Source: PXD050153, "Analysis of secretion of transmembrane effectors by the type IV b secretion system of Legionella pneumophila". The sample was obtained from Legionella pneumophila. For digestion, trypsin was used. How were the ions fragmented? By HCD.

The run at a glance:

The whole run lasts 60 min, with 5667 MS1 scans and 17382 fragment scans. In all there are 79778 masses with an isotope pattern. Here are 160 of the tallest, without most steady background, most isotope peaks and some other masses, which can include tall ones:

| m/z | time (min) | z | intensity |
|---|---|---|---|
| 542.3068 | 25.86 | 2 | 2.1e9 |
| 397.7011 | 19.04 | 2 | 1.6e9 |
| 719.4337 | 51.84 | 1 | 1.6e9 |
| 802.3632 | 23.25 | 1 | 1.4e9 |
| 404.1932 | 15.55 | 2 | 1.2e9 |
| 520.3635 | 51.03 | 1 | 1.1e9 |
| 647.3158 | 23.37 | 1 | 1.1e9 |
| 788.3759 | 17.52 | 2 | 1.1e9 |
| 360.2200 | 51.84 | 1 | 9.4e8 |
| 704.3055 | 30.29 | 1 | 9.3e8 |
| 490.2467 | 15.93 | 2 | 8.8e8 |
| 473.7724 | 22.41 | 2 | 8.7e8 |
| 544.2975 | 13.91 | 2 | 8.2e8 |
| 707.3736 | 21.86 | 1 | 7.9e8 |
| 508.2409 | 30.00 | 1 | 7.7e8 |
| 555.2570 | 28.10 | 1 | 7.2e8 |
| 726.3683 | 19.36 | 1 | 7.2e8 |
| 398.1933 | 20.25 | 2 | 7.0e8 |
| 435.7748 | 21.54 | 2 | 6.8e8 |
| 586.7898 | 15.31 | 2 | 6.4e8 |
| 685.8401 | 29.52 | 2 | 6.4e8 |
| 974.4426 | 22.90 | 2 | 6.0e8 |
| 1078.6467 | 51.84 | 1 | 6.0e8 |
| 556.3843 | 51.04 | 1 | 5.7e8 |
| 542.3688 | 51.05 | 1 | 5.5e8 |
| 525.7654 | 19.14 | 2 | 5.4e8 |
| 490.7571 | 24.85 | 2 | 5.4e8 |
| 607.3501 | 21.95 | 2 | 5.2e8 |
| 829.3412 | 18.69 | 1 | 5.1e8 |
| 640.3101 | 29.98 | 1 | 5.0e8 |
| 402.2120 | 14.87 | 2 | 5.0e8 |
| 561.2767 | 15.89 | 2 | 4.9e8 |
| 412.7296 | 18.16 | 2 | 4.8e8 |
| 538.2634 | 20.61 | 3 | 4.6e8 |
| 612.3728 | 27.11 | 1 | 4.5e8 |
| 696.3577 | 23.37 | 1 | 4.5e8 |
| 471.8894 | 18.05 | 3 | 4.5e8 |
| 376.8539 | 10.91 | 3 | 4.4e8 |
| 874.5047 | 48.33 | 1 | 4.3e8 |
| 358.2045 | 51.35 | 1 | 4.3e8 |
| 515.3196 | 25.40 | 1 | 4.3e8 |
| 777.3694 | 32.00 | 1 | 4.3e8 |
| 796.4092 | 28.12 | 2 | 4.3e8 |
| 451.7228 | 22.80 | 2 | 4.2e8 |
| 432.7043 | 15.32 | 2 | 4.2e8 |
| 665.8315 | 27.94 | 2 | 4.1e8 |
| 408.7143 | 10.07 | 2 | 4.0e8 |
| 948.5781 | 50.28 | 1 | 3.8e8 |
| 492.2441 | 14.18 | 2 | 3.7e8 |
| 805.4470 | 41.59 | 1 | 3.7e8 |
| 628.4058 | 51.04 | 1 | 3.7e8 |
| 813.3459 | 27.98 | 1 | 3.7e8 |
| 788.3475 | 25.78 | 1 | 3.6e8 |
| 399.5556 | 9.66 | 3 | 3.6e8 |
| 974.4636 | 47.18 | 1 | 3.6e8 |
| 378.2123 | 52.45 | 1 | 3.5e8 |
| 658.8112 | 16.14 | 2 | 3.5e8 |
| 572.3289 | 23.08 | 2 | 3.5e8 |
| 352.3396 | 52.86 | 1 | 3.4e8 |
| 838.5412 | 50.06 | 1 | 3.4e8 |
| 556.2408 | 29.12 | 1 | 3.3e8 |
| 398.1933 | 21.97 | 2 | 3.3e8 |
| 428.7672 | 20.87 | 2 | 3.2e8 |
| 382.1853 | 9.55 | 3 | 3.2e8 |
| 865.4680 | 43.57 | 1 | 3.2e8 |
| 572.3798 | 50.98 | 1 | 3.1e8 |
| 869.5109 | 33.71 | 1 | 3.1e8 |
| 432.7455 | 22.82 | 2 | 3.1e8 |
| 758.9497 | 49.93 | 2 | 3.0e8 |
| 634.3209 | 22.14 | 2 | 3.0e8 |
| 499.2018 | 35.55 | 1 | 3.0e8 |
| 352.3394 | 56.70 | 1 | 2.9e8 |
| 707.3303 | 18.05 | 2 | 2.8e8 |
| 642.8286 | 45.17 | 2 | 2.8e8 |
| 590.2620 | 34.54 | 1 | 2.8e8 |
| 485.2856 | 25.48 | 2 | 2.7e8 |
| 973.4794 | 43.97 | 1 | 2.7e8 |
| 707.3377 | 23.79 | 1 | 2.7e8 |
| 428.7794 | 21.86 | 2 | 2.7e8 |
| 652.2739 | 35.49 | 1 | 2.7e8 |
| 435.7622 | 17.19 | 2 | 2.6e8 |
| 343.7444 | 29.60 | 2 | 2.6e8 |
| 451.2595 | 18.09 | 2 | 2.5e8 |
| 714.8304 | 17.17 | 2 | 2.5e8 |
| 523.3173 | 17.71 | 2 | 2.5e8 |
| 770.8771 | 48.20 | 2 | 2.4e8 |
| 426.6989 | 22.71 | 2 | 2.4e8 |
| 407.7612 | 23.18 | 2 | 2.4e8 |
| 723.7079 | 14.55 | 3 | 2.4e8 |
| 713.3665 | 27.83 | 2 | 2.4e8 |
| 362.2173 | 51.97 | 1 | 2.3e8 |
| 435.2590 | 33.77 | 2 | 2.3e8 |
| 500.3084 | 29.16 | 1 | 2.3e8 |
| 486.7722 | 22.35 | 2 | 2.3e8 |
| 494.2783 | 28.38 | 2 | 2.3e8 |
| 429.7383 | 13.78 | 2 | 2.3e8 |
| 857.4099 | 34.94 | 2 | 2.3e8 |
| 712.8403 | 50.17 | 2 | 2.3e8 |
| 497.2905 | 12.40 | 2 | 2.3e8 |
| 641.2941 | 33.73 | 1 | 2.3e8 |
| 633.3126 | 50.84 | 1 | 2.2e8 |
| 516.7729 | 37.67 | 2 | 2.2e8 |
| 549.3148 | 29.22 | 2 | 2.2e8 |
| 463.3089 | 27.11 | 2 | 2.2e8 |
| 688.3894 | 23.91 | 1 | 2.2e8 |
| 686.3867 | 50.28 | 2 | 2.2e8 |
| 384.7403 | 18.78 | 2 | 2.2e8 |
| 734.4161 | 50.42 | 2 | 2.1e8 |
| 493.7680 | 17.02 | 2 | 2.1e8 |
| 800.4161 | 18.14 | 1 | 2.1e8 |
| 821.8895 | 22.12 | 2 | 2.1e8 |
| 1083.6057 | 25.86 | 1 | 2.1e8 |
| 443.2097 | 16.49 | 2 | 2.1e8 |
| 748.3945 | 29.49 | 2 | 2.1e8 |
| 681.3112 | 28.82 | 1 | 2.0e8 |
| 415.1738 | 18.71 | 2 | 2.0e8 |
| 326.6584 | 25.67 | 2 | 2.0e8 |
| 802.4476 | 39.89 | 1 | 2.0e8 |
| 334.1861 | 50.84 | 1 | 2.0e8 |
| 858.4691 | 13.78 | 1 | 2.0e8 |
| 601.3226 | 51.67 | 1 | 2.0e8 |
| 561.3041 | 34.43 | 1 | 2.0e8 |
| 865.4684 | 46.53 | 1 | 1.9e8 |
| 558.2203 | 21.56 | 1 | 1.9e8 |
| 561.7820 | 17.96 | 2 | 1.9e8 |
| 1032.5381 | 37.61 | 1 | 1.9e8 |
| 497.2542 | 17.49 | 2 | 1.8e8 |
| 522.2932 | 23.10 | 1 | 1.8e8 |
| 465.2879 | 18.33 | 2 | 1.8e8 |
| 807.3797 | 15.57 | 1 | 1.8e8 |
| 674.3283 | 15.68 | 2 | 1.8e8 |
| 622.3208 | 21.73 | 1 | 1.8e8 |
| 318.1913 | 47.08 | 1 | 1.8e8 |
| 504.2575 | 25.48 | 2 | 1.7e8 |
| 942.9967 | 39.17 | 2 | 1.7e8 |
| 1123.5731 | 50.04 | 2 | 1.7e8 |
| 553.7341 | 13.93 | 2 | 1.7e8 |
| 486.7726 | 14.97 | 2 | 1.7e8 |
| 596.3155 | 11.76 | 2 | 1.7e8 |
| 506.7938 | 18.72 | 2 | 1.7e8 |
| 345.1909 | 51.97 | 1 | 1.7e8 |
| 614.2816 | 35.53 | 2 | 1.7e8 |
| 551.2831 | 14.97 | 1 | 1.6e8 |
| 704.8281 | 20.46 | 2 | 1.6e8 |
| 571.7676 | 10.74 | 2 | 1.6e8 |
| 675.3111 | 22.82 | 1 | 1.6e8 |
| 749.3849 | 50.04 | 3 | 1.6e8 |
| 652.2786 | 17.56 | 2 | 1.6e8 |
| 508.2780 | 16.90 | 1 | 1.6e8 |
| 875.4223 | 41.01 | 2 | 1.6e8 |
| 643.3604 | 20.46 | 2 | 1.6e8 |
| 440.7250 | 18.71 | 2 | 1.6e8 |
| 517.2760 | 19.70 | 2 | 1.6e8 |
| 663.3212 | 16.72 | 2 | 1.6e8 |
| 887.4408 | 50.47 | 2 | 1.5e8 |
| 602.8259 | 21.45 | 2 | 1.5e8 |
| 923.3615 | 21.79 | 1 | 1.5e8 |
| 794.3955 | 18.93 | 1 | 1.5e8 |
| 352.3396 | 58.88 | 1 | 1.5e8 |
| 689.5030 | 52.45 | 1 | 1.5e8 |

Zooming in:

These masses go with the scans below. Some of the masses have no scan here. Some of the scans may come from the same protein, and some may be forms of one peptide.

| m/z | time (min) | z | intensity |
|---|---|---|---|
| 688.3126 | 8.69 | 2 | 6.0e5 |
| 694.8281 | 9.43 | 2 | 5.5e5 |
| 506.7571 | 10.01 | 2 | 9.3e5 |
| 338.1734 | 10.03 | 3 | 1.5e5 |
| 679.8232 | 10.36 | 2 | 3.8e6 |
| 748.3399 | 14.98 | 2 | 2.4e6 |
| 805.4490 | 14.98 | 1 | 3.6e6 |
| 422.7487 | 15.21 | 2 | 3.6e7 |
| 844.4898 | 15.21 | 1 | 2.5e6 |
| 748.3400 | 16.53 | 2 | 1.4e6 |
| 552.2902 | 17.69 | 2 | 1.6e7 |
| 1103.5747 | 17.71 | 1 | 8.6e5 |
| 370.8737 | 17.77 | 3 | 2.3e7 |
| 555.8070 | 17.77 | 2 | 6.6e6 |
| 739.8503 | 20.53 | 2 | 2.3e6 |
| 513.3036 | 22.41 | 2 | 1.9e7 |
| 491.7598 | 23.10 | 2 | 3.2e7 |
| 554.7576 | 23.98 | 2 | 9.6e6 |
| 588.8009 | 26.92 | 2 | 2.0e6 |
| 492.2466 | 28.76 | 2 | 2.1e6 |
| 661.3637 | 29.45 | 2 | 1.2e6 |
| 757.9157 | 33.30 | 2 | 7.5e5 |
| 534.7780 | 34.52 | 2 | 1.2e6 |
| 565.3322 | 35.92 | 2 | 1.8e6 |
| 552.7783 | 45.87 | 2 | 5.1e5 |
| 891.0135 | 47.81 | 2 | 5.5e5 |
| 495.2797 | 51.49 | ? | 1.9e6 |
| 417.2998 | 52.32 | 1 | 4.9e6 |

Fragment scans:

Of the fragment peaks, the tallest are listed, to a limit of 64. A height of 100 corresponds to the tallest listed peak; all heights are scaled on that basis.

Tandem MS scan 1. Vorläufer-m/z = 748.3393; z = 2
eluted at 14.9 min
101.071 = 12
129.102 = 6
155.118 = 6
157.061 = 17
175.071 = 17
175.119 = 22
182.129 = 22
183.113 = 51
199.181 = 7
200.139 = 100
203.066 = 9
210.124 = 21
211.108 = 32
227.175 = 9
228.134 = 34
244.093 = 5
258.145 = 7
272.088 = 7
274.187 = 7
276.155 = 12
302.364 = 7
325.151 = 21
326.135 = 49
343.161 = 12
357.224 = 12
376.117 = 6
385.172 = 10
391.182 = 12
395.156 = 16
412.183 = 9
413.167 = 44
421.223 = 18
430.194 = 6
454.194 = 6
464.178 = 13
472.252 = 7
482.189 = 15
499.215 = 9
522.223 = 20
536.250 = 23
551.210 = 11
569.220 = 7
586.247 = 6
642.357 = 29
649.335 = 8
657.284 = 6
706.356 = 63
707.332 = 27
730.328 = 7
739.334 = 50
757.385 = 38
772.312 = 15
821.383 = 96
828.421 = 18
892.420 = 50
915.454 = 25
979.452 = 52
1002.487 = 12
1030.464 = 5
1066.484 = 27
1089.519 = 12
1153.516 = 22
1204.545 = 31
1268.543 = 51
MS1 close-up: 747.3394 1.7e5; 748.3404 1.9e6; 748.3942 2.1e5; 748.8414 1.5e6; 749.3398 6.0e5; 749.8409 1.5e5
Plausible peptides:
* QVDSSSAN[+0.9840]GIDM[+15.9949]VR	0.99
Source protein: Type II protein secretion LspD (JBJ86_02065, A0AAN5SZM8)
Assignments:
mz,ion
200.139,a2
821.383,y7
706.356,y6
979.452,y9
1268.543,y12
739.334,precursor-H2O^2
892.420,y8
326.135,b3-NH3
413.167,b4-NH3
757.385,y7-CH4SO
228.134,b2
211.108,b2-NH3
1204.545,y12-CH4SO
642.357,y6-CH4SO
1066.484,y10
915.454,y9-CH4SO
536.250,y4
175.119,y1
1153.516,y11
325.151,b3-H2O
210.124,b2-H2O
828.421,y8-CH4SO
421.223,y3
157.061,internal-SS-H2O
175.071,internal-SS
772.312,b8-H2O
101.071,a1
1002.487,y10-CH4SO
357.224,y3-CH4SO
1089.519,y11-CH4SO
343.161,b3
203.066,internal-DS
412.183,b4-H2O
499.215,b5-H2O
649.335,y5
274.187,y2
472.252,y4-CH4SO
430.194,b4
657.284,b7-H2O
586.247,b6-H2O
244.093,internal-AN[+0.9840]G

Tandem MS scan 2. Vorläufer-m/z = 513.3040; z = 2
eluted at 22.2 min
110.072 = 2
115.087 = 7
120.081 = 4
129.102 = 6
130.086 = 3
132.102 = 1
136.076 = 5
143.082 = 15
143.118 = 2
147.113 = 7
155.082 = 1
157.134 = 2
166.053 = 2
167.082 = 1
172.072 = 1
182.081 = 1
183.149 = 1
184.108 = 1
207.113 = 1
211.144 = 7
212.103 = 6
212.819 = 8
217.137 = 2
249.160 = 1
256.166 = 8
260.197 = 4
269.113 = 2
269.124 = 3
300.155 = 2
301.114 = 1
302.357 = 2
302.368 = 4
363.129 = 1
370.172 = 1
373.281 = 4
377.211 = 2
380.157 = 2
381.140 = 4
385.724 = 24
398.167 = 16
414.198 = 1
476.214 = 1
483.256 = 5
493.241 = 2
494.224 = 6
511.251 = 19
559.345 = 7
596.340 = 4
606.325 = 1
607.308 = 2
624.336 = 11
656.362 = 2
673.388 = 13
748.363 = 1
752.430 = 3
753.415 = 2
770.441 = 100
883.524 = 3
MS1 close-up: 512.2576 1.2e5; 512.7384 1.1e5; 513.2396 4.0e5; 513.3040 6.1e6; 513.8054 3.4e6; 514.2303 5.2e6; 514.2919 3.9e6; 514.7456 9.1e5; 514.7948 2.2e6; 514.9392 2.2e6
Plausible peptides:
* AAIPNGEIIK	0.99
Source protein: Type II protein secretion LspD (JBJ86_02065, A0AAN5SZM8)
Assignments:
mz,ion
770.441,y7
385.724,y7^2
511.251,internal-PNGEI
398.167,internal-PNGE
143.082,b2
673.388,y6
624.336,internal-PNGEII
256.166,b3
211.144,internal-IP
559.345,y5
115.087,a2
147.113,y1
129.102,y1-H2O
212.103,internal-PN
373.281,y3
260.197,y2
883.524,y8
269.124,internal-PNG
130.086,y1-NH3
752.430,y7-H2O
377.211,y7-NH3^2
753.415,y7-NH3
300.155,internal-GEI
656.362,y6-NH3
414.198,internal-NGEI
172.072,internal-NG
301.114,internal-NGE
183.149,internal-IP-CO
184.108,internal-PN-CO

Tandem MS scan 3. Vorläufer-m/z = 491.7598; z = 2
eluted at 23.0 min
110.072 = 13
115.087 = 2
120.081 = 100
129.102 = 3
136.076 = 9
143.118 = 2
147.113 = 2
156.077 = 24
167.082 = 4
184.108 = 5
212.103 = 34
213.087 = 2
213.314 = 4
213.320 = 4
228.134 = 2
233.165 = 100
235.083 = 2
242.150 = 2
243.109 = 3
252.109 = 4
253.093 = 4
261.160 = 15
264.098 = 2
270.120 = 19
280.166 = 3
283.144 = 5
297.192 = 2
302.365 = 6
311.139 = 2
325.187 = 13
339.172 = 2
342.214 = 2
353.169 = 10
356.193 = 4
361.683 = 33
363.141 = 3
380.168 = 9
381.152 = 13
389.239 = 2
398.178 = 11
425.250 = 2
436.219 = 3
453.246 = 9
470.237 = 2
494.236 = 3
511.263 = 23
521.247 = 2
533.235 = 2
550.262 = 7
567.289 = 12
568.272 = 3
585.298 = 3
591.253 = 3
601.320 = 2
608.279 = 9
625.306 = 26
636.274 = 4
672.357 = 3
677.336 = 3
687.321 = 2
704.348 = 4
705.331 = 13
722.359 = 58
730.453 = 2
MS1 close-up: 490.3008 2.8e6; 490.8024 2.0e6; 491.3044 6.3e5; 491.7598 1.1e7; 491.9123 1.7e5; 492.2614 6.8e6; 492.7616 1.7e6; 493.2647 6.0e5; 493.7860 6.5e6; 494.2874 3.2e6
Plausible peptides:
* FLPNIQNH	0.99
Source protein: Large ribosomal subunit protein bL28 (rpmB, Q5ZY93)
Assignments:
mz,ion
120.081,imm(F)
233.165,a2
722.359,y6
212.103,internal-PN
361.683,y6^2
625.306,y5
156.077,y1
511.263,y4
270.120,y2
261.160,b2
110.072,imm(H)
381.152,y3-NH3
705.331,y6-NH3
325.187,internal-LPN
567.289,internal-PNIQN
398.178,y3
353.169,y6-NH3^2
453.246,internal-PNIQ
380.168,y3-H2O
608.279,y5-NH3
184.108,internal-PN-CO
252.109,y2-H2O
356.193,internal-NIQ
253.093,y2-NH3
494.236,y4-NH3
243.109,internal-QN
228.134,internal-NI
470.237,internal-NIQN
242.150,internal-IQ

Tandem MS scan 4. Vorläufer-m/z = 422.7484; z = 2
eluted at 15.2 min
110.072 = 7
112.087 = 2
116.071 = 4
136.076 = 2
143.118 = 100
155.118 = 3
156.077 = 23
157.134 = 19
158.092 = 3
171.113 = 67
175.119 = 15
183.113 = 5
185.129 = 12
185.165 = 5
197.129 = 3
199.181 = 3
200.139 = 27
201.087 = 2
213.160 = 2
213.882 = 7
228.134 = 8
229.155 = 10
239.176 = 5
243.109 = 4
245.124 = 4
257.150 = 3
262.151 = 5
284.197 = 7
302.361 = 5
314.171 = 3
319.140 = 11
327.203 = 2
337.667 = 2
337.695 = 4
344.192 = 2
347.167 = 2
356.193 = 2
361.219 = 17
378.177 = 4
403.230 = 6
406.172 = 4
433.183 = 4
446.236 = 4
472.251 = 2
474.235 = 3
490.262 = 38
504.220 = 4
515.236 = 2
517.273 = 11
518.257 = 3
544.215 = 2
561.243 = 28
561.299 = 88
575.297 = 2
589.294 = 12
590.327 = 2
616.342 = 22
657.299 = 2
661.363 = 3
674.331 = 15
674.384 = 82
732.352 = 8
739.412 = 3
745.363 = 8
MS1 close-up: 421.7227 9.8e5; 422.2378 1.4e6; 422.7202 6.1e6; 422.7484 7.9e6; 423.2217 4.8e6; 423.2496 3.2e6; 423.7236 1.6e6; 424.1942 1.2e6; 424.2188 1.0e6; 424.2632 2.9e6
Plausible peptides:
* AVIAEVSR	0.99
Source protein: Type II protein secretion LspD (JBJ86_02065, A0AAN5SZM8)
Assignments:
mz,ion
143.118,a2
561.299,y5
674.384,y6
171.113,b2
490.262,y4
157.134,internal-IA-CO
361.219,y3
175.119,y1
185.129,internal-IA
284.197,b3
262.151,y2
185.165,internal-VI-CO
337.695,y6^2
245.124,y2-NH3
158.092,y1-NH3
314.171,internal-IAE
472.251,y4-H2O
201.087,internal-AE
213.160,internal-VI
112.087,imm(R-NH3)
344.192,y3-NH3

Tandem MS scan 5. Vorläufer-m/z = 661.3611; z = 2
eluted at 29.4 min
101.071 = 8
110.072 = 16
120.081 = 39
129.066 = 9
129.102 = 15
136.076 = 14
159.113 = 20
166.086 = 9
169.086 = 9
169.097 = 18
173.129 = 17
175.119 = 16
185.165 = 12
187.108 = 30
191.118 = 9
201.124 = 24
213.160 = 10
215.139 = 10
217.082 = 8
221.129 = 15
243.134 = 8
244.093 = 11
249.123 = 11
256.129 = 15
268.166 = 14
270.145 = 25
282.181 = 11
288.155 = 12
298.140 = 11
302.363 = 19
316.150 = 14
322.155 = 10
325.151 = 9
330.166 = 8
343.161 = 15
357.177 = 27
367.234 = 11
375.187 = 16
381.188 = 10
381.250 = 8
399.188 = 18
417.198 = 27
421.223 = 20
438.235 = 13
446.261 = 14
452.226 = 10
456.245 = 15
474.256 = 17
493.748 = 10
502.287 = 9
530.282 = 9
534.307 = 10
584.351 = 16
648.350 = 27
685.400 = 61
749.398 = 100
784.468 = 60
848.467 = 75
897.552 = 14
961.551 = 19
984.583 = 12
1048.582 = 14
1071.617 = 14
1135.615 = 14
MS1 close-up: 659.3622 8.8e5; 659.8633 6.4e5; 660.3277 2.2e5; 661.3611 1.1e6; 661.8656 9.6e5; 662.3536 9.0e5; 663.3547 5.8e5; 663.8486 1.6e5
Plausible peptides:
* VSSSLVTNIVM[+15.9949]R	0.99
Source protein: General secretion pathway protein F (gspF, Q5ZVS7)
Assignments:
mz,ion
749.398,y6
848.467,y7
685.400,y6-CH4SO
784.468,y7-CH4SO
187.108,b2
648.350,y5
270.145,internal-SSL-H2O
421.223,y3
159.113,a2
961.551,y8
169.097,b2-H2O
474.256,b5
584.351,y5-CH4SO
375.187,internal-SSSL
175.119,y1
256.129,b3-H2O
456.245,b5-H2O
343.161,b4-H2O
897.552,y8-CH4SO
1048.582,y9
1071.617,y10-CH4SO
446.261,a5
1135.615,y10
984.583,y9-CH4SO
288.155,internal-SSL
534.307,y4
322.155,y2

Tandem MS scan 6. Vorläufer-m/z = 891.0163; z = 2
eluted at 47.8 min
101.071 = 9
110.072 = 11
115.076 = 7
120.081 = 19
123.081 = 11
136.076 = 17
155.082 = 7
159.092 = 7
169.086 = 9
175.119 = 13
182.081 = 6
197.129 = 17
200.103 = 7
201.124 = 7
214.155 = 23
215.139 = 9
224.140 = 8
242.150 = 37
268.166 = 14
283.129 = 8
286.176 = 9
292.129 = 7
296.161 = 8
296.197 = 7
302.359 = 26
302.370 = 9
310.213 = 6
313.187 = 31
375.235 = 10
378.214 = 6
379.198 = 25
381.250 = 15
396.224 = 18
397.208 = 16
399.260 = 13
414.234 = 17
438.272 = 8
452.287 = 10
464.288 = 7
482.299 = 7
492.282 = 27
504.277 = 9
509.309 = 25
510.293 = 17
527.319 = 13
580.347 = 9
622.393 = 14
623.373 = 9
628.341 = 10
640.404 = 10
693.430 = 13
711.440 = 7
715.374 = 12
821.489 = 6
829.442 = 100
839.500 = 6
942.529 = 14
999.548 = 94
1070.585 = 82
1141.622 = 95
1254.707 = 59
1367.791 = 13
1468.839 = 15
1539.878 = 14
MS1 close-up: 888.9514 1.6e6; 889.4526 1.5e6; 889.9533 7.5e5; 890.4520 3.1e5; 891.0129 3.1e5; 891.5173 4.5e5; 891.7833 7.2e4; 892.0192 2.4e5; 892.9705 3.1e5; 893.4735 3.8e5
Plausible peptides:
* QLATLLAAGIPVEESLR	0.99
Source protein: General secretion pathway protein F (gspF, Q5ZVS7)
Assignments:
mz,ion
829.442,y7
1141.622,y11
999.548,y9
1070.585,y10
1254.707,y12
242.150,b2
313.187,b3
509.309,b5-H2O
214.155,a2
396.224,b4-H2O
510.293,b5-NH3
414.234,b4
197.129,internal-PV
397.208,b4-NH3
1468.839,y14
622.393,b6-H2O
268.166,internal-GIP
1539.878,y15
942.529,y8
175.119,y1
527.319,b5
693.430,b7-H2O
1367.791,y13
399.260,internal-LATL
375.235,y3
640.404,b6
215.139,internal-TL
101.071,a1
286.176,internal-LAT
504.277,y4
623.373,b6-NH3
224.140,b2-H2O
296.161,b3-NH3
711.440,b7
201.124,internal-SL
200.103,internal-AAG
839.500,b9
310.213,internal-IPV
821.489,b9-H2O

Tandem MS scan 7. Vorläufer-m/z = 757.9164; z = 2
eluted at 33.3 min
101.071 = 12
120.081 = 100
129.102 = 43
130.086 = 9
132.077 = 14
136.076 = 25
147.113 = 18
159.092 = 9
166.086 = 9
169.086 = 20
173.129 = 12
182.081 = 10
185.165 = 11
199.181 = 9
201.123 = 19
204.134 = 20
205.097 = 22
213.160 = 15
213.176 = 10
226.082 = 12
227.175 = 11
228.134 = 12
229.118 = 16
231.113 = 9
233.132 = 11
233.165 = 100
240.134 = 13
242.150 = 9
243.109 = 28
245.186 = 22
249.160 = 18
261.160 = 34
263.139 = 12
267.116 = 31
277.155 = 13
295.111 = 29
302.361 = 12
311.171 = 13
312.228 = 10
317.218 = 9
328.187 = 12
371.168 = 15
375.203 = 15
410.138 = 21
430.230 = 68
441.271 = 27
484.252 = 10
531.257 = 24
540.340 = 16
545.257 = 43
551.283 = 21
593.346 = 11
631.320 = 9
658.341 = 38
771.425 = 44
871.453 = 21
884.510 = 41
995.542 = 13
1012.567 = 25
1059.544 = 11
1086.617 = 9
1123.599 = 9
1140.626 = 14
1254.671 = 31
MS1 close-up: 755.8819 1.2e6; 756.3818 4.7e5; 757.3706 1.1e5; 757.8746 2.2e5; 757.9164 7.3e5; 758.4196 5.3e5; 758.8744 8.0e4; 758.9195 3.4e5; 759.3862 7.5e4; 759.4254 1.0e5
Plausible peptides:
* FINQQLLIDGPEK	0.99
Source protein: J domain-containing protein (O6C86_03135, A0A4V4PC75)
Assignments:
mz,ion
233.165,a2
120.081,imm(F)
430.230,y4
771.425,y7
545.257,y5
129.102,y1-H2O
884.510,y8
658.341,y6
261.160,b2
1254.671,y11
243.109,internal-NQ
1012.567,y9
201.123,internal-ID-CO
147.113,y1
229.118,internal-ID
371.168,internal-NQQ
375.203,b3
1140.626,y10
995.542,y9-NH3
101.071,imm(Q)
228.134,internal-IN
227.175,internal-LL
484.252,internal-INQQ
199.181,internal-LL-CO
242.150,internal-QL
130.086,y1-NH3
1123.599,y10-NH3
631.320,b5

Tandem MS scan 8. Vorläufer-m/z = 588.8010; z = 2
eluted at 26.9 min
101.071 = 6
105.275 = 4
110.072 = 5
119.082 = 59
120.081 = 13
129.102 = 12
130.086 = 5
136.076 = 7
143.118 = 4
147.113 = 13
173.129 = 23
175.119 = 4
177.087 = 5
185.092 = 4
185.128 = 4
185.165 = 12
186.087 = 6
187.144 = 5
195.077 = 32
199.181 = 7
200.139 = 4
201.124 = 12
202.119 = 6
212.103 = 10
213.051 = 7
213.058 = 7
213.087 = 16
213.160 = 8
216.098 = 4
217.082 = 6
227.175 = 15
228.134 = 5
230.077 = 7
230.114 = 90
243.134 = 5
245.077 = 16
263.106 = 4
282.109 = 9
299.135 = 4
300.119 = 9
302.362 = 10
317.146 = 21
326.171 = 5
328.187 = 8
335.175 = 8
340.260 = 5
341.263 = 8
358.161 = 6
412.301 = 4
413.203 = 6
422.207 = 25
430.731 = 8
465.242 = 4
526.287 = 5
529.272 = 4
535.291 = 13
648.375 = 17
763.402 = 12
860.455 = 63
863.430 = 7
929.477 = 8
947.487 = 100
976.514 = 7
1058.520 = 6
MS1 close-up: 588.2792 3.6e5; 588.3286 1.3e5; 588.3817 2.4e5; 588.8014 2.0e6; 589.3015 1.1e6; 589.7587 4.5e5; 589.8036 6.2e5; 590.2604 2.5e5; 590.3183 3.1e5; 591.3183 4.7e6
Plausible peptides:
* TQSPDLLSGMK	0.99
Source protein: Type II protein secretion LspD (JBJ86_02065, A0AAN5SZM8)
Assignments:
mz,ion
947.487,y9
230.114,b2
860.455,y8
422.207,y4
173.129,internal-LS-CO
317.146,b3
648.375,y6
213.087,b2-NH3
227.175,internal-LL
535.291,y5
147.113,y1
763.402,y7
129.102,y1-H2O
201.124,internal-LS
212.103,b2-H2O
300.119,b3-NH3
430.731,y8^2
929.477,y9-H2O
335.175,y3
199.181,internal-LL-CO
1058.520,y10-NH3
101.071,imm(Q)
202.119,a2
413.203,internal-SPDL
326.171,internal-PDL
526.287,internal-PDLLS
130.086,y1-NH3
185.092,internal-SP
299.135,b3-H2O
529.272,y10-H2O^2
465.242,y9-H2O^2
216.098,internal-QS

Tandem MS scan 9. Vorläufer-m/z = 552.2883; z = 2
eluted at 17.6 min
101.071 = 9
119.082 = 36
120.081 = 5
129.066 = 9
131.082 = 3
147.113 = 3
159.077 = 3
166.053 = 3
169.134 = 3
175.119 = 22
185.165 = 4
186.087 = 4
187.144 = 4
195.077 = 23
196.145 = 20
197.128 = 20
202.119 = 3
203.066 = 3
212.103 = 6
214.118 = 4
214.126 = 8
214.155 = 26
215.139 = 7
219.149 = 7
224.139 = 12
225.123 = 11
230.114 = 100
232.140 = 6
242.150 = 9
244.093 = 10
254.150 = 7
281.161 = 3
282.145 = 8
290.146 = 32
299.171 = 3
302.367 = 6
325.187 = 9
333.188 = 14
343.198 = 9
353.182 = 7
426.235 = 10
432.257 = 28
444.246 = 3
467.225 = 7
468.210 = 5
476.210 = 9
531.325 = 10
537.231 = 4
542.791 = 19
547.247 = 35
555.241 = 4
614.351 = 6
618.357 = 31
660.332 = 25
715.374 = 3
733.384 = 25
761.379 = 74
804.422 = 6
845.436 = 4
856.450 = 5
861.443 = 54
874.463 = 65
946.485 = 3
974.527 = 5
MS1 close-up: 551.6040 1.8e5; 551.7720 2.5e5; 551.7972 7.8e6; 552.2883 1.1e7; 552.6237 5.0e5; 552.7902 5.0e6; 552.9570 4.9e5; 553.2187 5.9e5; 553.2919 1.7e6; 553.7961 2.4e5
Plausible peptides:
* TQITIAADDR	0.99
Source protein: Type II protein secretion LspD (JBJ86_02065, A0AAN5SZM8)
Assignments:
mz,ion
230.114,b2
761.379,y7
874.463,y8
547.247,y5
290.146,y2
214.155,internal-QI-CO
660.332,y6
175.119,y1
197.128,internal-IT-H2O
426.235,b4-H2O
101.071,imm(Q)
325.187,b3-H2O
242.150,internal-QI
476.210,y4
343.198,b3
215.139,internal-IT
212.103,b2-H2O
856.450,y8-H2O
187.144,internal-IT-CO
202.119,a2
444.246,b4

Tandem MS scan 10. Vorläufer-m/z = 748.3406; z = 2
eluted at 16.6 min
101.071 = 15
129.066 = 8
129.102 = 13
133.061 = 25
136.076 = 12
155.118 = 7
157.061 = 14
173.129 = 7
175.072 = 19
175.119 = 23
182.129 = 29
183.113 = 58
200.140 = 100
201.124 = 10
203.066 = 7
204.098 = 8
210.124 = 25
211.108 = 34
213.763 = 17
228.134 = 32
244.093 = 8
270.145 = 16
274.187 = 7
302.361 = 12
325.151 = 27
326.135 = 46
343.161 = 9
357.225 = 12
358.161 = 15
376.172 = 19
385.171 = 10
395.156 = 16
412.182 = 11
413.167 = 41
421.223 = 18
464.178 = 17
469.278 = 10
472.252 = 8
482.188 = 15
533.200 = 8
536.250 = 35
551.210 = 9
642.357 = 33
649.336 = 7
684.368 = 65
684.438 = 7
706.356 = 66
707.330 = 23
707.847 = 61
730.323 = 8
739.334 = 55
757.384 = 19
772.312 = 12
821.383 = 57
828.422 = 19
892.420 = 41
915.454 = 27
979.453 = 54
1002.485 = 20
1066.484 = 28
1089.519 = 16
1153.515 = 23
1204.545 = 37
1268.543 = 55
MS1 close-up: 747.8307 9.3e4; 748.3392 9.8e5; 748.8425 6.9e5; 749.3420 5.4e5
Same precursor as scan 1, but 2 min later. Recurring here: that scan's y5, y6, y7, y8, y9, y10, y11 and y12.
Plausible peptides:
* QVDSSSAN[+0.9840]GIDM[+15.9949]VR	0.99
Source protein: Type II protein secretion LspD (JBJ86_02065, A0AAN5SZM8)
Assignments:
mz,ion
200.140,a2
706.356,y6
821.383,y7
739.334,precursor-H2O^2
1268.543,y12
979.453,y9
326.135,b3-NH3
892.420,y8
413.167,b4-NH3
1204.545,y12-CH4SO
536.250,y4
211.108,b2-NH3
642.357,y6-CH4SO
228.134,b2
1066.484,y10
915.454,y9-CH4SO
325.151,b3-H2O
210.124,b2-H2O
1153.515,y11
175.119,y1
1002.485,y10-CH4SO
175.072,internal-SS
757.384,y7-CH4SO
828.422,y8-CH4SO
421.223,y3
1089.519,y11-CH4SO
101.071,a1
157.061,internal-SS-H2O
357.225,y3-CH4SO
772.312,b8-H2O
412.182,b4-H2O
343.161,b3
244.093,internal-AN[+0.9840]G
472.252,y4-CH4SO
203.066,internal-DS
274.187,y2
649.336,y5

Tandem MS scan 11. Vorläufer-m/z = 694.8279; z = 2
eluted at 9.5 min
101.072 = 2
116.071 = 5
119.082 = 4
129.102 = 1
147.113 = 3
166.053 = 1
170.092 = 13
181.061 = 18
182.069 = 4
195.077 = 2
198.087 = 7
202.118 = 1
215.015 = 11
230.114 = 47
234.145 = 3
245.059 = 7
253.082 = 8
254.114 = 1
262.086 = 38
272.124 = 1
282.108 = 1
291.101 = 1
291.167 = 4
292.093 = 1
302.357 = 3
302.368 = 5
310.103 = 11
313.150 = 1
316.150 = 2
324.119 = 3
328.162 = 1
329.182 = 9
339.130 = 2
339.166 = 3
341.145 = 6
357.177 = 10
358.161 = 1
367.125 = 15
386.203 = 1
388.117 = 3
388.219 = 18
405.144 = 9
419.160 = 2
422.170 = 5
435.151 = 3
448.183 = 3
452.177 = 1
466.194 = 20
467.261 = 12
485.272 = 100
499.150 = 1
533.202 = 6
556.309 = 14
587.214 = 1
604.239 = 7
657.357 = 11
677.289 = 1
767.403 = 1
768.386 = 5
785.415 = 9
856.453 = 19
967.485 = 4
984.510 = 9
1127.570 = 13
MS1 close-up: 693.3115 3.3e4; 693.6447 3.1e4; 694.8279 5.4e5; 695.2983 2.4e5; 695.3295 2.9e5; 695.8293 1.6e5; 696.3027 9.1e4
Plausible peptides:
* NM[+15.9949]E[+14.0157]QAQTAPPGSK	0.90
Source protein: Type II protein secretion LspD (JBJ86_02065, A0AAN5SZM8)
Assignments:
mz,ion
485.272,y5
230.114,internal-QT
262.086,b2
856.453,y9
388.219,y4
556.309,y6
1127.570,y11
467.261,y5-H2O
657.357,y7
329.182,y7^2
984.510,y10
405.144,b3
785.415,y8
245.059,b2-NH3
198.087,b2-CH4SO
604.239,b5
533.202,b4
341.145,b3-CH4SO
768.386,y8-NH3
291.167,y3
967.485,y10-NH3
147.113,y1
388.117,b3-NH3
234.145,y2
339.166,internal-PPGS
419.160,internal-M[+15.9949]E[+14.0157]Q
101.072,imm(Q)
587.214,b5-NH3
129.102,y1-H2O
328.162,internal-QAQ
767.403,y8-H2O
254.114,internal-E[+14.0157]Q-H2O
272.124,internal-E[+14.0157]Q
291.101,internal-M[+15.9949]E[+14.0157]
202.118,internal-QT-CO

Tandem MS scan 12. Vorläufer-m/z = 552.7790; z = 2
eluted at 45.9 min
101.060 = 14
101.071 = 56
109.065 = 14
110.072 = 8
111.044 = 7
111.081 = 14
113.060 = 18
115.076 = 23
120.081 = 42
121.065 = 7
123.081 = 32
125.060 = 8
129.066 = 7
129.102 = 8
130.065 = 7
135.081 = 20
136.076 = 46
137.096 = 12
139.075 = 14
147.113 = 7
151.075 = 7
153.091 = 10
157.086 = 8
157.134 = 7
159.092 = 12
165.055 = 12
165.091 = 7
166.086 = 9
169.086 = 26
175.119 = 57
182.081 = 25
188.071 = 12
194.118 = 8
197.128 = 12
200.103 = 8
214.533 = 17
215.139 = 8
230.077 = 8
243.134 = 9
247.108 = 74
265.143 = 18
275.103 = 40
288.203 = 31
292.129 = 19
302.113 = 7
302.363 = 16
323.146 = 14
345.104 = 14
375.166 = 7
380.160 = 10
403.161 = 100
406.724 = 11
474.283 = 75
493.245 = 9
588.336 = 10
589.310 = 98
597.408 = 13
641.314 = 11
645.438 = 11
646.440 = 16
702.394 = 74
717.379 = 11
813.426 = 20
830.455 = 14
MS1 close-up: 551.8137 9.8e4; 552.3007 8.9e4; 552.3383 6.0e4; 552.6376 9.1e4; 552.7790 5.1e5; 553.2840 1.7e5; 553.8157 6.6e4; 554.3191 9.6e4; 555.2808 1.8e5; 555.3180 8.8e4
Plausible peptides:
* [-17.0265]-QYQLDWIR	0.65
* [-17.0265]-QYQLDWLR	0.35
The sequence fits with Ile and with Leu.
Source protein: Type II protein secretion LspD (JBJ86_02065, A0AAN5SZM8)
Assignments for the first candidate:
mz,ion
403.161,b3
589.310,y4
474.283,y3
247.108,a2
702.394,y5
175.119,y1
101.071,imm(Q)
136.076,imm(Y)
275.103,b2
288.203,y2
813.426,y6-NH3
292.129,internal-YQ
830.455,y6
159.092,imm(W)
406.724,y6-H2O^2
375.166,a3
302.113,internal-DW

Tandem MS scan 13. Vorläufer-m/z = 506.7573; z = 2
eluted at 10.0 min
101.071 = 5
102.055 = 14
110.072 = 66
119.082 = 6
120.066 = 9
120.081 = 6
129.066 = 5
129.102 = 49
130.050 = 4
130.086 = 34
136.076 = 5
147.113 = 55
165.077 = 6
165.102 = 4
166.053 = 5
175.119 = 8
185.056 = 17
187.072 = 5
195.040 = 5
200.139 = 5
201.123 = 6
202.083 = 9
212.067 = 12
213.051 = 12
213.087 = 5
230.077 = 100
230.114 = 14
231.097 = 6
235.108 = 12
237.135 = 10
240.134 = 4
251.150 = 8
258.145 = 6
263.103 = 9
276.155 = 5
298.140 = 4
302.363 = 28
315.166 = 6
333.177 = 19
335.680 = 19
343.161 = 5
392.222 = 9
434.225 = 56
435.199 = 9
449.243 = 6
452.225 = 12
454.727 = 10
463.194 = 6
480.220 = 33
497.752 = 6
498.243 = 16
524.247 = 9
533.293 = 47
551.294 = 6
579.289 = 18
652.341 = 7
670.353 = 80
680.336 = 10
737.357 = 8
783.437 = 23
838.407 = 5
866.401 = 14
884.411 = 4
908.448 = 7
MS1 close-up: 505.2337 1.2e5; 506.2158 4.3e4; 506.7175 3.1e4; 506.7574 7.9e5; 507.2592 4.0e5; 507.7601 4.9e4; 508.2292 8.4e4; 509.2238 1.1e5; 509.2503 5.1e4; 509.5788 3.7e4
Plausible peptides:
* DNLHVTGEK	0.99
Source protein: Type II protein secretion LspD (JBJ86_02065, A0AAN5SZM8)
Assignments:
mz,ion
230.077,b2
670.353,y6
110.072,imm(H)
434.225,y4
147.113,y1
129.102,y1-H2O
533.293,y5
130.086,y1-NH3
480.220,b4
783.437,y7
333.177,y3
335.680,y6^2
579.289,b5
498.243,precursor-NH3^2
866.401,b8
102.055,imm(E)
452.225,a4
212.067,b2-H2O
213.051,b2-NH3
680.336,b6
237.135,internal-HV
392.222,y7^2
202.083,a2
251.150,internal-LH
737.357,b7
652.341,y6-H2O
258.145,y2-H2O
315.166,a3
201.123,internal-VT
463.194,b4-NH3
449.243,y8^2
497.752,precursor-H2O^2
551.294,a5
276.155,y2
343.161,b3
838.407,a8
187.072,internal-GE

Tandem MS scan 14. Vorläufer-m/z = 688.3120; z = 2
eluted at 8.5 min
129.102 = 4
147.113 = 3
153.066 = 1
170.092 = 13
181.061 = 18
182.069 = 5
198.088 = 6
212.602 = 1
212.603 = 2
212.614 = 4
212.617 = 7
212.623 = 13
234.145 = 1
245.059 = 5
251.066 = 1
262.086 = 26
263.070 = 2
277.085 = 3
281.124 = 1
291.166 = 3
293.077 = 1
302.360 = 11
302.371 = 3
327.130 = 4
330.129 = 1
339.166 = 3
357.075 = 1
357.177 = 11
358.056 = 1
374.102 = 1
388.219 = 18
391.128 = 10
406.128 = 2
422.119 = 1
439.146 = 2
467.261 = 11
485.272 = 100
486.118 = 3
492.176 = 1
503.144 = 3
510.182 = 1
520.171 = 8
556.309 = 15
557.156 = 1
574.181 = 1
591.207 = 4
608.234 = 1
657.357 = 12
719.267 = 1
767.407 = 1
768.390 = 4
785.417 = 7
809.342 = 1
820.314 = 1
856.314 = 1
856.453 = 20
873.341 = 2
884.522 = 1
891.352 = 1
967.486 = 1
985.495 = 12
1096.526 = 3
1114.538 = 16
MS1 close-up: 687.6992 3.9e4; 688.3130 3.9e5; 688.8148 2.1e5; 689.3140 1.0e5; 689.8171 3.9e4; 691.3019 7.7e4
Compared with scan 11, the neutral mass is about 13.03 Da lighter. Recurring here: that scan's y2, y3, y4, y5, y6, y7, y8 and y9. Shifted by that mass: scan 11's b4 to 520.171, b5 to 591.207, y11 to 1114.538.
Plausible peptides:
* NM[+15.9949]EQ[+0.9840]AQTAPPGSK	0.99
Source protein: Type II protein secretion LspD (JBJ86_02065, A0AAN5SZM8)
Assignments:
mz,ion
485.272,y5
262.086,b2
856.453,y9
388.219,y4
1114.538,y11
556.309,y6
657.357,y7
985.495,y10
467.261,y5-H2O
391.128,b3
520.171,b4
785.417,y8
198.088,b2-CH4SO
245.059,b2-NH3
129.102,y1-H2O
768.390,y8-NH3
327.130,b3-CH4SO
591.207,b5
1096.526,y11-H2O
277.085,internal-M[+15.9949]E
291.166,y3
147.113,y1
503.144,b4-NH3
339.166,internal-PPGS
406.128,internal-M[+15.9949]EQ[+0.9840]
873.341,b8-H2O
820.314,b7
967.486,y10-H2O
891.352,b8
492.176,a4
234.145,y2
330.129,internal-EQ[+0.9840]A
374.102,b3-NH3
574.181,b5-NH3
719.267,b6
767.407,y8-H2O

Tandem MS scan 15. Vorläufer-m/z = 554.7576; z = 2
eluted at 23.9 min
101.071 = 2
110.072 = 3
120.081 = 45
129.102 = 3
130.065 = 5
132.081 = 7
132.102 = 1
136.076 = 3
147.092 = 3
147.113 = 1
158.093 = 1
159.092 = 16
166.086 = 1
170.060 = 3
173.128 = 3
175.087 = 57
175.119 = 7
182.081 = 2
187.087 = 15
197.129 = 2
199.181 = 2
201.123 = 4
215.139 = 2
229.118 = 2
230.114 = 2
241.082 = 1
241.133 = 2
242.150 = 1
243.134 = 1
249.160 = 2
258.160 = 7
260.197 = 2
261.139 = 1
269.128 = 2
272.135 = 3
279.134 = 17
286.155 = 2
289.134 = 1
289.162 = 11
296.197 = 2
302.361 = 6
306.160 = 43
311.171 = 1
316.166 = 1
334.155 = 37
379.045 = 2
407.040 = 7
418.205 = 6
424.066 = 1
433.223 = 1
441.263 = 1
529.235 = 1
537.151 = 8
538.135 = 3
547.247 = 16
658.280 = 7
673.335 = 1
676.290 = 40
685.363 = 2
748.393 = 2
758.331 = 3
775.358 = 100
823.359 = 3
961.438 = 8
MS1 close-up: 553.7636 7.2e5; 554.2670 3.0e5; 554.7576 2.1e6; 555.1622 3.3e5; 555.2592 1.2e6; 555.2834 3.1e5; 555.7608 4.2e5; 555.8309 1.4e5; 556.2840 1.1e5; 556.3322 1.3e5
Plausible peptides:
* FWVEEENR	0.99
Source protein: Large ribosomal subunit protein bL28 (rpmB, Q5ZY93)
Assignments:
mz,ion
775.358,y6
120.081,imm(F)
306.160,a2
676.290,y5
334.155,b2
159.092,imm(W)
547.247,y4
289.162,y2
961.438,y7
658.280,y5-H2O
175.119,y1
258.160,internal-WV-CO
418.205,y3
201.123,internal-VE-CO
272.135,y2-NH3
758.331,y6-NH3
229.118,internal-VE
286.155,internal-WV
158.093,y1-NH3
433.223,b3
529.235,y4-H2O

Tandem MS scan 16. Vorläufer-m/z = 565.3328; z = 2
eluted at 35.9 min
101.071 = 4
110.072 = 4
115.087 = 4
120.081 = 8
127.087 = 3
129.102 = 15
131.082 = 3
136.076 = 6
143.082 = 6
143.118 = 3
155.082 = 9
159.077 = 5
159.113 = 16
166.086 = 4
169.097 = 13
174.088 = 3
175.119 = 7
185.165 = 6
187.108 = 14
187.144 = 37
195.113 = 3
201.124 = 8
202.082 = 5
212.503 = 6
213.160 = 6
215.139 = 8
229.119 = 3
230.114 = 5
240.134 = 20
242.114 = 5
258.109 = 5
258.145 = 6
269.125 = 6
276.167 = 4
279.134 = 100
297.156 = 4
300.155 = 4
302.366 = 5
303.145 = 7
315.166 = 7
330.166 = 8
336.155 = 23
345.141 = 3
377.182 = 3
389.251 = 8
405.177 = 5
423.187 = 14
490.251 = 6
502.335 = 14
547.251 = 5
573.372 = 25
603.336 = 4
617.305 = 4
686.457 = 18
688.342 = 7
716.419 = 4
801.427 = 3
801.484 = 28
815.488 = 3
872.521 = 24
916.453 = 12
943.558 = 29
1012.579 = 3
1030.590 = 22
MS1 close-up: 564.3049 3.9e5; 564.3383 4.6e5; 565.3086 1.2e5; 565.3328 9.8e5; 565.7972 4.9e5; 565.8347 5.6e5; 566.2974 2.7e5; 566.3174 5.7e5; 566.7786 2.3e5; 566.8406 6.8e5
Plausible peptides:
* VSAADLALLTR	0.99
Source protein: General secretion pathway protein F (gspF, Q5ZVS7)
Assignments:
mz,ion
943.558,y9
801.484,y7
573.372,y5
872.521,y8
1030.590,y10
240.134,b3-H2O
686.457,y6
159.113,a2
502.335,y4
187.108,b2
169.097,b2-H2O
389.251,y3
175.119,y1
258.145,b3
258.109,internal-AAD
230.114,internal-SAA
276.167,y2
300.155,internal-ADL
345.141,internal-SAAD
1012.579,y10-H2O

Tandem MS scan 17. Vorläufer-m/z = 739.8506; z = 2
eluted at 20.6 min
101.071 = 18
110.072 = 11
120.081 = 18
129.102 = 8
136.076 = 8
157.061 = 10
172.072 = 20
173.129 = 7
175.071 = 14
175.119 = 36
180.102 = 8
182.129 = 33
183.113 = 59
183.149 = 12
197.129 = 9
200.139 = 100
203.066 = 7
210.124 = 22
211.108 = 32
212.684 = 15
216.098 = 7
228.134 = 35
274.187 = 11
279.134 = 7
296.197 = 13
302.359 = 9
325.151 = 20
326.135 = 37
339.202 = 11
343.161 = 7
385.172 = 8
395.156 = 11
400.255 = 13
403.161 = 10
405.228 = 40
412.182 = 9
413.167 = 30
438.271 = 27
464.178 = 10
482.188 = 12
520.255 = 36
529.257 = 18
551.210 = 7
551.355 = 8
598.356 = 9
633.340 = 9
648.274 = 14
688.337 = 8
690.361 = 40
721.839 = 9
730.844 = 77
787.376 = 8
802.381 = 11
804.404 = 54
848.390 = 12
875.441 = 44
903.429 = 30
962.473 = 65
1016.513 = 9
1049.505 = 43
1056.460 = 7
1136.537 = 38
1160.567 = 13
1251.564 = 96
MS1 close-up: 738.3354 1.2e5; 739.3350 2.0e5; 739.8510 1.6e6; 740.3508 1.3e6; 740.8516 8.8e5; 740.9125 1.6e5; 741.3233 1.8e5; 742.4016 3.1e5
Against scan 1, this peptide measures about 16.98 Da lighter. Shared peaks include that scan's b2, b3, y1 and y2. Moved by the same mass: that scan's y7 to 804.404, y8 to 875.441, y9 to 962.473, y10 to 1049.505, y11 to 1136.537.
Plausible peptides:
* QVDSSSANGIDMVR	0.99
Source protein: Type II protein secretion LspD (JBJ86_02065, A0AAN5SZM8)
Assignments:
mz,ion
200.139,a2
1251.564,y12
730.844,precursor-H2O^2
962.473,y9
804.404,y7
875.441,y8
1049.505,y10
405.228,y3
690.361,y6
1136.537,y11
326.135,b3-NH3
175.119,y1
520.255,y4
228.134,b2
211.108,b2-NH3
413.167,b4-NH3
210.124,b2-H2O
172.072,internal-NG
325.151,b3-H2O
101.071,a1
175.071,internal-SS
274.187,y2
157.061,internal-SS-H2O
412.182,b4-H2O
633.340,y5
787.376,y7-NH3
1056.460,b11-H2O
343.161,b3
203.066,internal-DS

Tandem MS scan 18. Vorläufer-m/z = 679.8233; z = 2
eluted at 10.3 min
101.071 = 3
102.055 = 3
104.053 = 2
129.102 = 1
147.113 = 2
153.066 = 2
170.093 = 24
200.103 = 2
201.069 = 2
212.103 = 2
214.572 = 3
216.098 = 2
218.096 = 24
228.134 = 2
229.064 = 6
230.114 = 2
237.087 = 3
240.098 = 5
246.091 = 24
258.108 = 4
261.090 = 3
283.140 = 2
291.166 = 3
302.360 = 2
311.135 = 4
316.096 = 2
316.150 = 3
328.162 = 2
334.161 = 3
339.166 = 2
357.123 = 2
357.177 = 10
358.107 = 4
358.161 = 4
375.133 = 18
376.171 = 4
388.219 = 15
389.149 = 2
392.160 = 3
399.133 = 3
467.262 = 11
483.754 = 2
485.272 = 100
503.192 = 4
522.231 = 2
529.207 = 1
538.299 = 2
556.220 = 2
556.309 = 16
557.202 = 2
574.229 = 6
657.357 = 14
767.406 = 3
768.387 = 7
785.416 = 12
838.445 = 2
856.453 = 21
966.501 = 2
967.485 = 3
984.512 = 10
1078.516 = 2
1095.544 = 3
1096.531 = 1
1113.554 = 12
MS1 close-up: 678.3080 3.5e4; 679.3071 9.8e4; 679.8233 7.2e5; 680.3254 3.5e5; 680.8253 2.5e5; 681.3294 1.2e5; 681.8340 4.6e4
Against scan 14, the neutral mass is about 16.98 Da lighter. The peaks in common include scan 14's y1, y3, y4, y5, y6, y7, y8 and y9. Moved by the same mass: that scan's b4 to 503.192, b5 to 574.229.
Plausible peptides:
* NMEQAQTAPPGSK	0.99
Source protein: Type II protein secretion LspD (JBJ86_02065, A0AAN5SZM8)
Assignments:
mz,ion
485.272,y5
246.091,b2
218.096,a2
856.453,y9
375.133,b3
556.309,y6
388.219,y4
657.357,y7
1113.554,y11
785.416,y8
467.262,y5-H2O
984.512,y10
768.387,y8-NH3
229.064,b2-NH3
574.229,b5
240.098,internal-EQ-H2O
503.192,b4
358.107,b3-NH3
258.108,internal-EQ
291.166,y3
967.485,y10-NH3
767.406,y8-H2O
101.071,imm(Q)
102.055,imm(E)
1095.544,y11-H2O
261.090,internal-ME
389.149,internal-MEQ
104.053,imm(M)
328.162,internal-QAQ
339.166,internal-PPGS
200.103,internal-QA
357.123,b3-H2O
557.202,b5-NH3
147.113,y1
556.220,b5-H2O
230.114,internal-QT
966.501,y10-H2O
838.445,y9-H2O
538.299,y6-H2O
483.754,y10-H2O^2
212.103,internal-QT-H2O
1096.531,y11-NH3
129.102,y1-H2O

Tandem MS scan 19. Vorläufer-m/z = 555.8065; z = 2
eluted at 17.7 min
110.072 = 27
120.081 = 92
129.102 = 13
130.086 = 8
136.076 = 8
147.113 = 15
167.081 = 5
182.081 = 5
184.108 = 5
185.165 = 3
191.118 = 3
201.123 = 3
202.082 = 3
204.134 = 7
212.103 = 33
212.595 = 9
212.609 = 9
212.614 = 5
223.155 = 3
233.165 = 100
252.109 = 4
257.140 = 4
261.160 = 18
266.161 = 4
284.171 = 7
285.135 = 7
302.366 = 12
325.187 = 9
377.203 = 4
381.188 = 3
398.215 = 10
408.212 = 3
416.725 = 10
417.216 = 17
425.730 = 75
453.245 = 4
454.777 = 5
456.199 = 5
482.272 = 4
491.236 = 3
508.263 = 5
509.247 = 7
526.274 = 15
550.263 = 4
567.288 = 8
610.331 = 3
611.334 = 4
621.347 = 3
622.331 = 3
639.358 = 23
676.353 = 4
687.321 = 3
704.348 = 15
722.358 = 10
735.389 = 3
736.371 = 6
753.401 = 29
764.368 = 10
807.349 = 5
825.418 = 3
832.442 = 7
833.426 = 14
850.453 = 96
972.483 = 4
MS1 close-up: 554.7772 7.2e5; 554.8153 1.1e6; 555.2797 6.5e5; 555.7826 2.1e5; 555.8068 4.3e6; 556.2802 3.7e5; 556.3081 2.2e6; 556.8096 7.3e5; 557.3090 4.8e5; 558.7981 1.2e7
Against scan 3, this peptide measures about 128.09 Da heavier. The peaks in common include that scan's b2. Moved by the same mass: that scan's y1 to 284.171 (y2 here), y2 to 398.215 (y3 here), y3 to 526.274 (y4 here), y4 to 639.358 (y5 here), y5 to 753.401 (y6 here).
Plausible peptides:
* FLPNIQNHK	0.99
Source protein: Large ribosomal subunit protein bL28 (rpmB, Q5ZY93)
Assignments:
mz,ion
233.165,a2
850.453,y7
120.081,imm(F)
425.730,y7^2
212.103,internal-PN
753.401,y6
110.072,imm(H)
639.358,y5
261.160,b2
417.216,y7-NH3^2
526.274,y4
147.113,y1
704.348,internal-PNIQNH
833.426,y7-NH3
129.102,y1-H2O
398.215,y3
325.187,internal-LPN
567.288,internal-PNIQN
130.086,y1-NH3
284.171,y2
509.247,y4-NH3
736.371,y6-NH3
508.263,y4-H2O
184.108,internal-PN-CO
266.161,y2-H2O
453.245,internal-PNIQ
377.203,y6^2
482.272,y8^2
252.109,internal-NH
381.188,y3-NH3
622.331,y5-NH3

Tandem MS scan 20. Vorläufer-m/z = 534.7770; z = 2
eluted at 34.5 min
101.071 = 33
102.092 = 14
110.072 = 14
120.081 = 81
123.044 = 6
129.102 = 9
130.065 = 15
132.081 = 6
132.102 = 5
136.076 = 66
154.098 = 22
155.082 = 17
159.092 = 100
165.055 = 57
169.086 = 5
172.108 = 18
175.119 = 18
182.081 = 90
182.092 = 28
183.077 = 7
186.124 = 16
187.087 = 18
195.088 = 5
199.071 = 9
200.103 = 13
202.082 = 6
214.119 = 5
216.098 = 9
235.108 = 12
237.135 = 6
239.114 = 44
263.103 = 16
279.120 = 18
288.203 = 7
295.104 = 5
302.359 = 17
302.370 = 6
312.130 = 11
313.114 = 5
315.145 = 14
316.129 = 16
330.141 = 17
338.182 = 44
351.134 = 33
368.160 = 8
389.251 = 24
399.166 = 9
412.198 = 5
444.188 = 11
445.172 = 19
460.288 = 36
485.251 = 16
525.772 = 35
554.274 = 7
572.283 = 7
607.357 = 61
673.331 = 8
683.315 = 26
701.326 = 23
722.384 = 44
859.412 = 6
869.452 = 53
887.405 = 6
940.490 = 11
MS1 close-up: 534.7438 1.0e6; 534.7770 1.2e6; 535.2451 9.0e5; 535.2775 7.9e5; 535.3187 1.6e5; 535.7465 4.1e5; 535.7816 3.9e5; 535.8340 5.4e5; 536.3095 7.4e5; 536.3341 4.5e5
Plausible peptides:
* QAFDFATLR	0.99
Source protein: General secretion pathway protein F (gspF, Q5ZVS7)
Assignments:
mz,ion
120.081,imm(F)
607.357,y5
869.452,y7
722.384,y6
460.288,y4
525.772,precursor-H2O^2
101.071,a1
182.092,b2-H2O
389.251,y3
445.172,b4-NH3
175.119,y1
172.108,a2
330.141,b3-NH3
200.103,b2
444.188,b4-H2O
940.490,y8
288.203,y2
183.077,b2-NH3

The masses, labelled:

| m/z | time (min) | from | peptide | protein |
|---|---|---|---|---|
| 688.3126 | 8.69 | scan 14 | NM[+15.9949]EQ[+0.9840]AQTAPPGSK | Type II protein secretion LspD (A0AAN5SZM8) |
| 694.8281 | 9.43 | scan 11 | NM[+15.9949]E[+14.0157]QAQTAPPGSK | Type II protein secretion LspD (A0AAN5SZM8) |
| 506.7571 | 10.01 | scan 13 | DNLHVTGEK | Type II protein secretion LspD (A0AAN5SZM8) |
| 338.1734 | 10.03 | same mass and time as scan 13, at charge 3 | DNLHVTGEK | Type II protein secretion LspD (A0AAN5SZM8) |
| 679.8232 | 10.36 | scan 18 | NMEQAQTAPPGSK | Type II protein secretion LspD (A0AAN5SZM8) |
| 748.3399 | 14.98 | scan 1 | QVDSSSAN[+0.9840]GIDM[+15.9949]VR | Type II protein secretion LspD (A0AAN5SZM8) |
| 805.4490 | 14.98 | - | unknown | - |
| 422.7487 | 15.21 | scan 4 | AVIAEVSR | Type II protein secretion LspD (A0AAN5SZM8) |
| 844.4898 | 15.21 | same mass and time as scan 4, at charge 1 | AVIAEVSR | Type II protein secretion LspD (A0AAN5SZM8) |
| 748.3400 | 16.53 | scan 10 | QVDSSSAN[+0.9840]GIDM[+15.9949]VR | Type II protein secretion LspD (A0AAN5SZM8) |
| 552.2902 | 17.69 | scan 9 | TQITIAADDR | Type II protein secretion LspD (A0AAN5SZM8) |
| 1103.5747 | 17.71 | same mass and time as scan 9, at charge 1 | TQITIAADDR | Type II protein secretion LspD (A0AAN5SZM8) |
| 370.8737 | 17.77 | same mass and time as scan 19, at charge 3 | FLPNIQNHK | rpmB |
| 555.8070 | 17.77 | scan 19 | FLPNIQNHK | rpmB |
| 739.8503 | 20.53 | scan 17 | QVDSSSANGIDMVR | Type II protein secretion LspD (A0AAN5SZM8) |
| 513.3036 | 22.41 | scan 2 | AAIPNGEIIK | Type II protein secretion LspD (A0AAN5SZM8) |
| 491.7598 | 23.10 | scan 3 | FLPNIQNH | rpmB |
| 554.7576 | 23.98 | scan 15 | FWVEEENR | rpmB |
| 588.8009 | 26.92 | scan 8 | TQSPDLLSGMK | Type II protein secretion LspD (A0AAN5SZM8) |
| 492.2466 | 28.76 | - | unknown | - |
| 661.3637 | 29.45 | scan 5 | VSSSLVTNIVM[+15.9949]R | gspF |
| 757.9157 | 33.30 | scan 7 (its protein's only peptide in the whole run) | FINQQLLIDGPEK | J domain-containing protein (A0A4V4PC75) (rests on one peptide) |
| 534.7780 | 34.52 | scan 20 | QAFDFATLR | gspF |
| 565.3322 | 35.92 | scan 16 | VSAADLALLTR | gspF |
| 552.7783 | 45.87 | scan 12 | [-17.0265]-QYQLDWIR (I or L uncertain) | Type II protein secretion LspD (A0AAN5SZM8) |
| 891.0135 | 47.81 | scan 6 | QLATLLAAGIPVEESLR | gspF |
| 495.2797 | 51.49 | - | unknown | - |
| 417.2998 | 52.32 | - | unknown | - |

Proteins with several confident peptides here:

- Scans 1, 2, 4, 8, 9, 10, 11, 12, 13, 14, 17 and 18: 8 peptides of Type II protein secretion LspD (JBJ86_02065, A0AAN5SZM8). These scans cover residues 121-133, 144-151, 194-203, 212-222, 286-299, 326-335, 732-740 and 746-753 of its 791 residues.
- Scans 3, 15 and 19: 3 peptides of Large ribosomal subunit protein bL28 (rpmB, Q5ZY93). These scans cover residues 29-45 of its 78 residues.
- Scans 5, 6, 16 and 20: 4 peptides of General secretion pathway protein F (gspF, Q5ZVS7). These scans cover residues 57-84 and 288-308 of its 399 residues.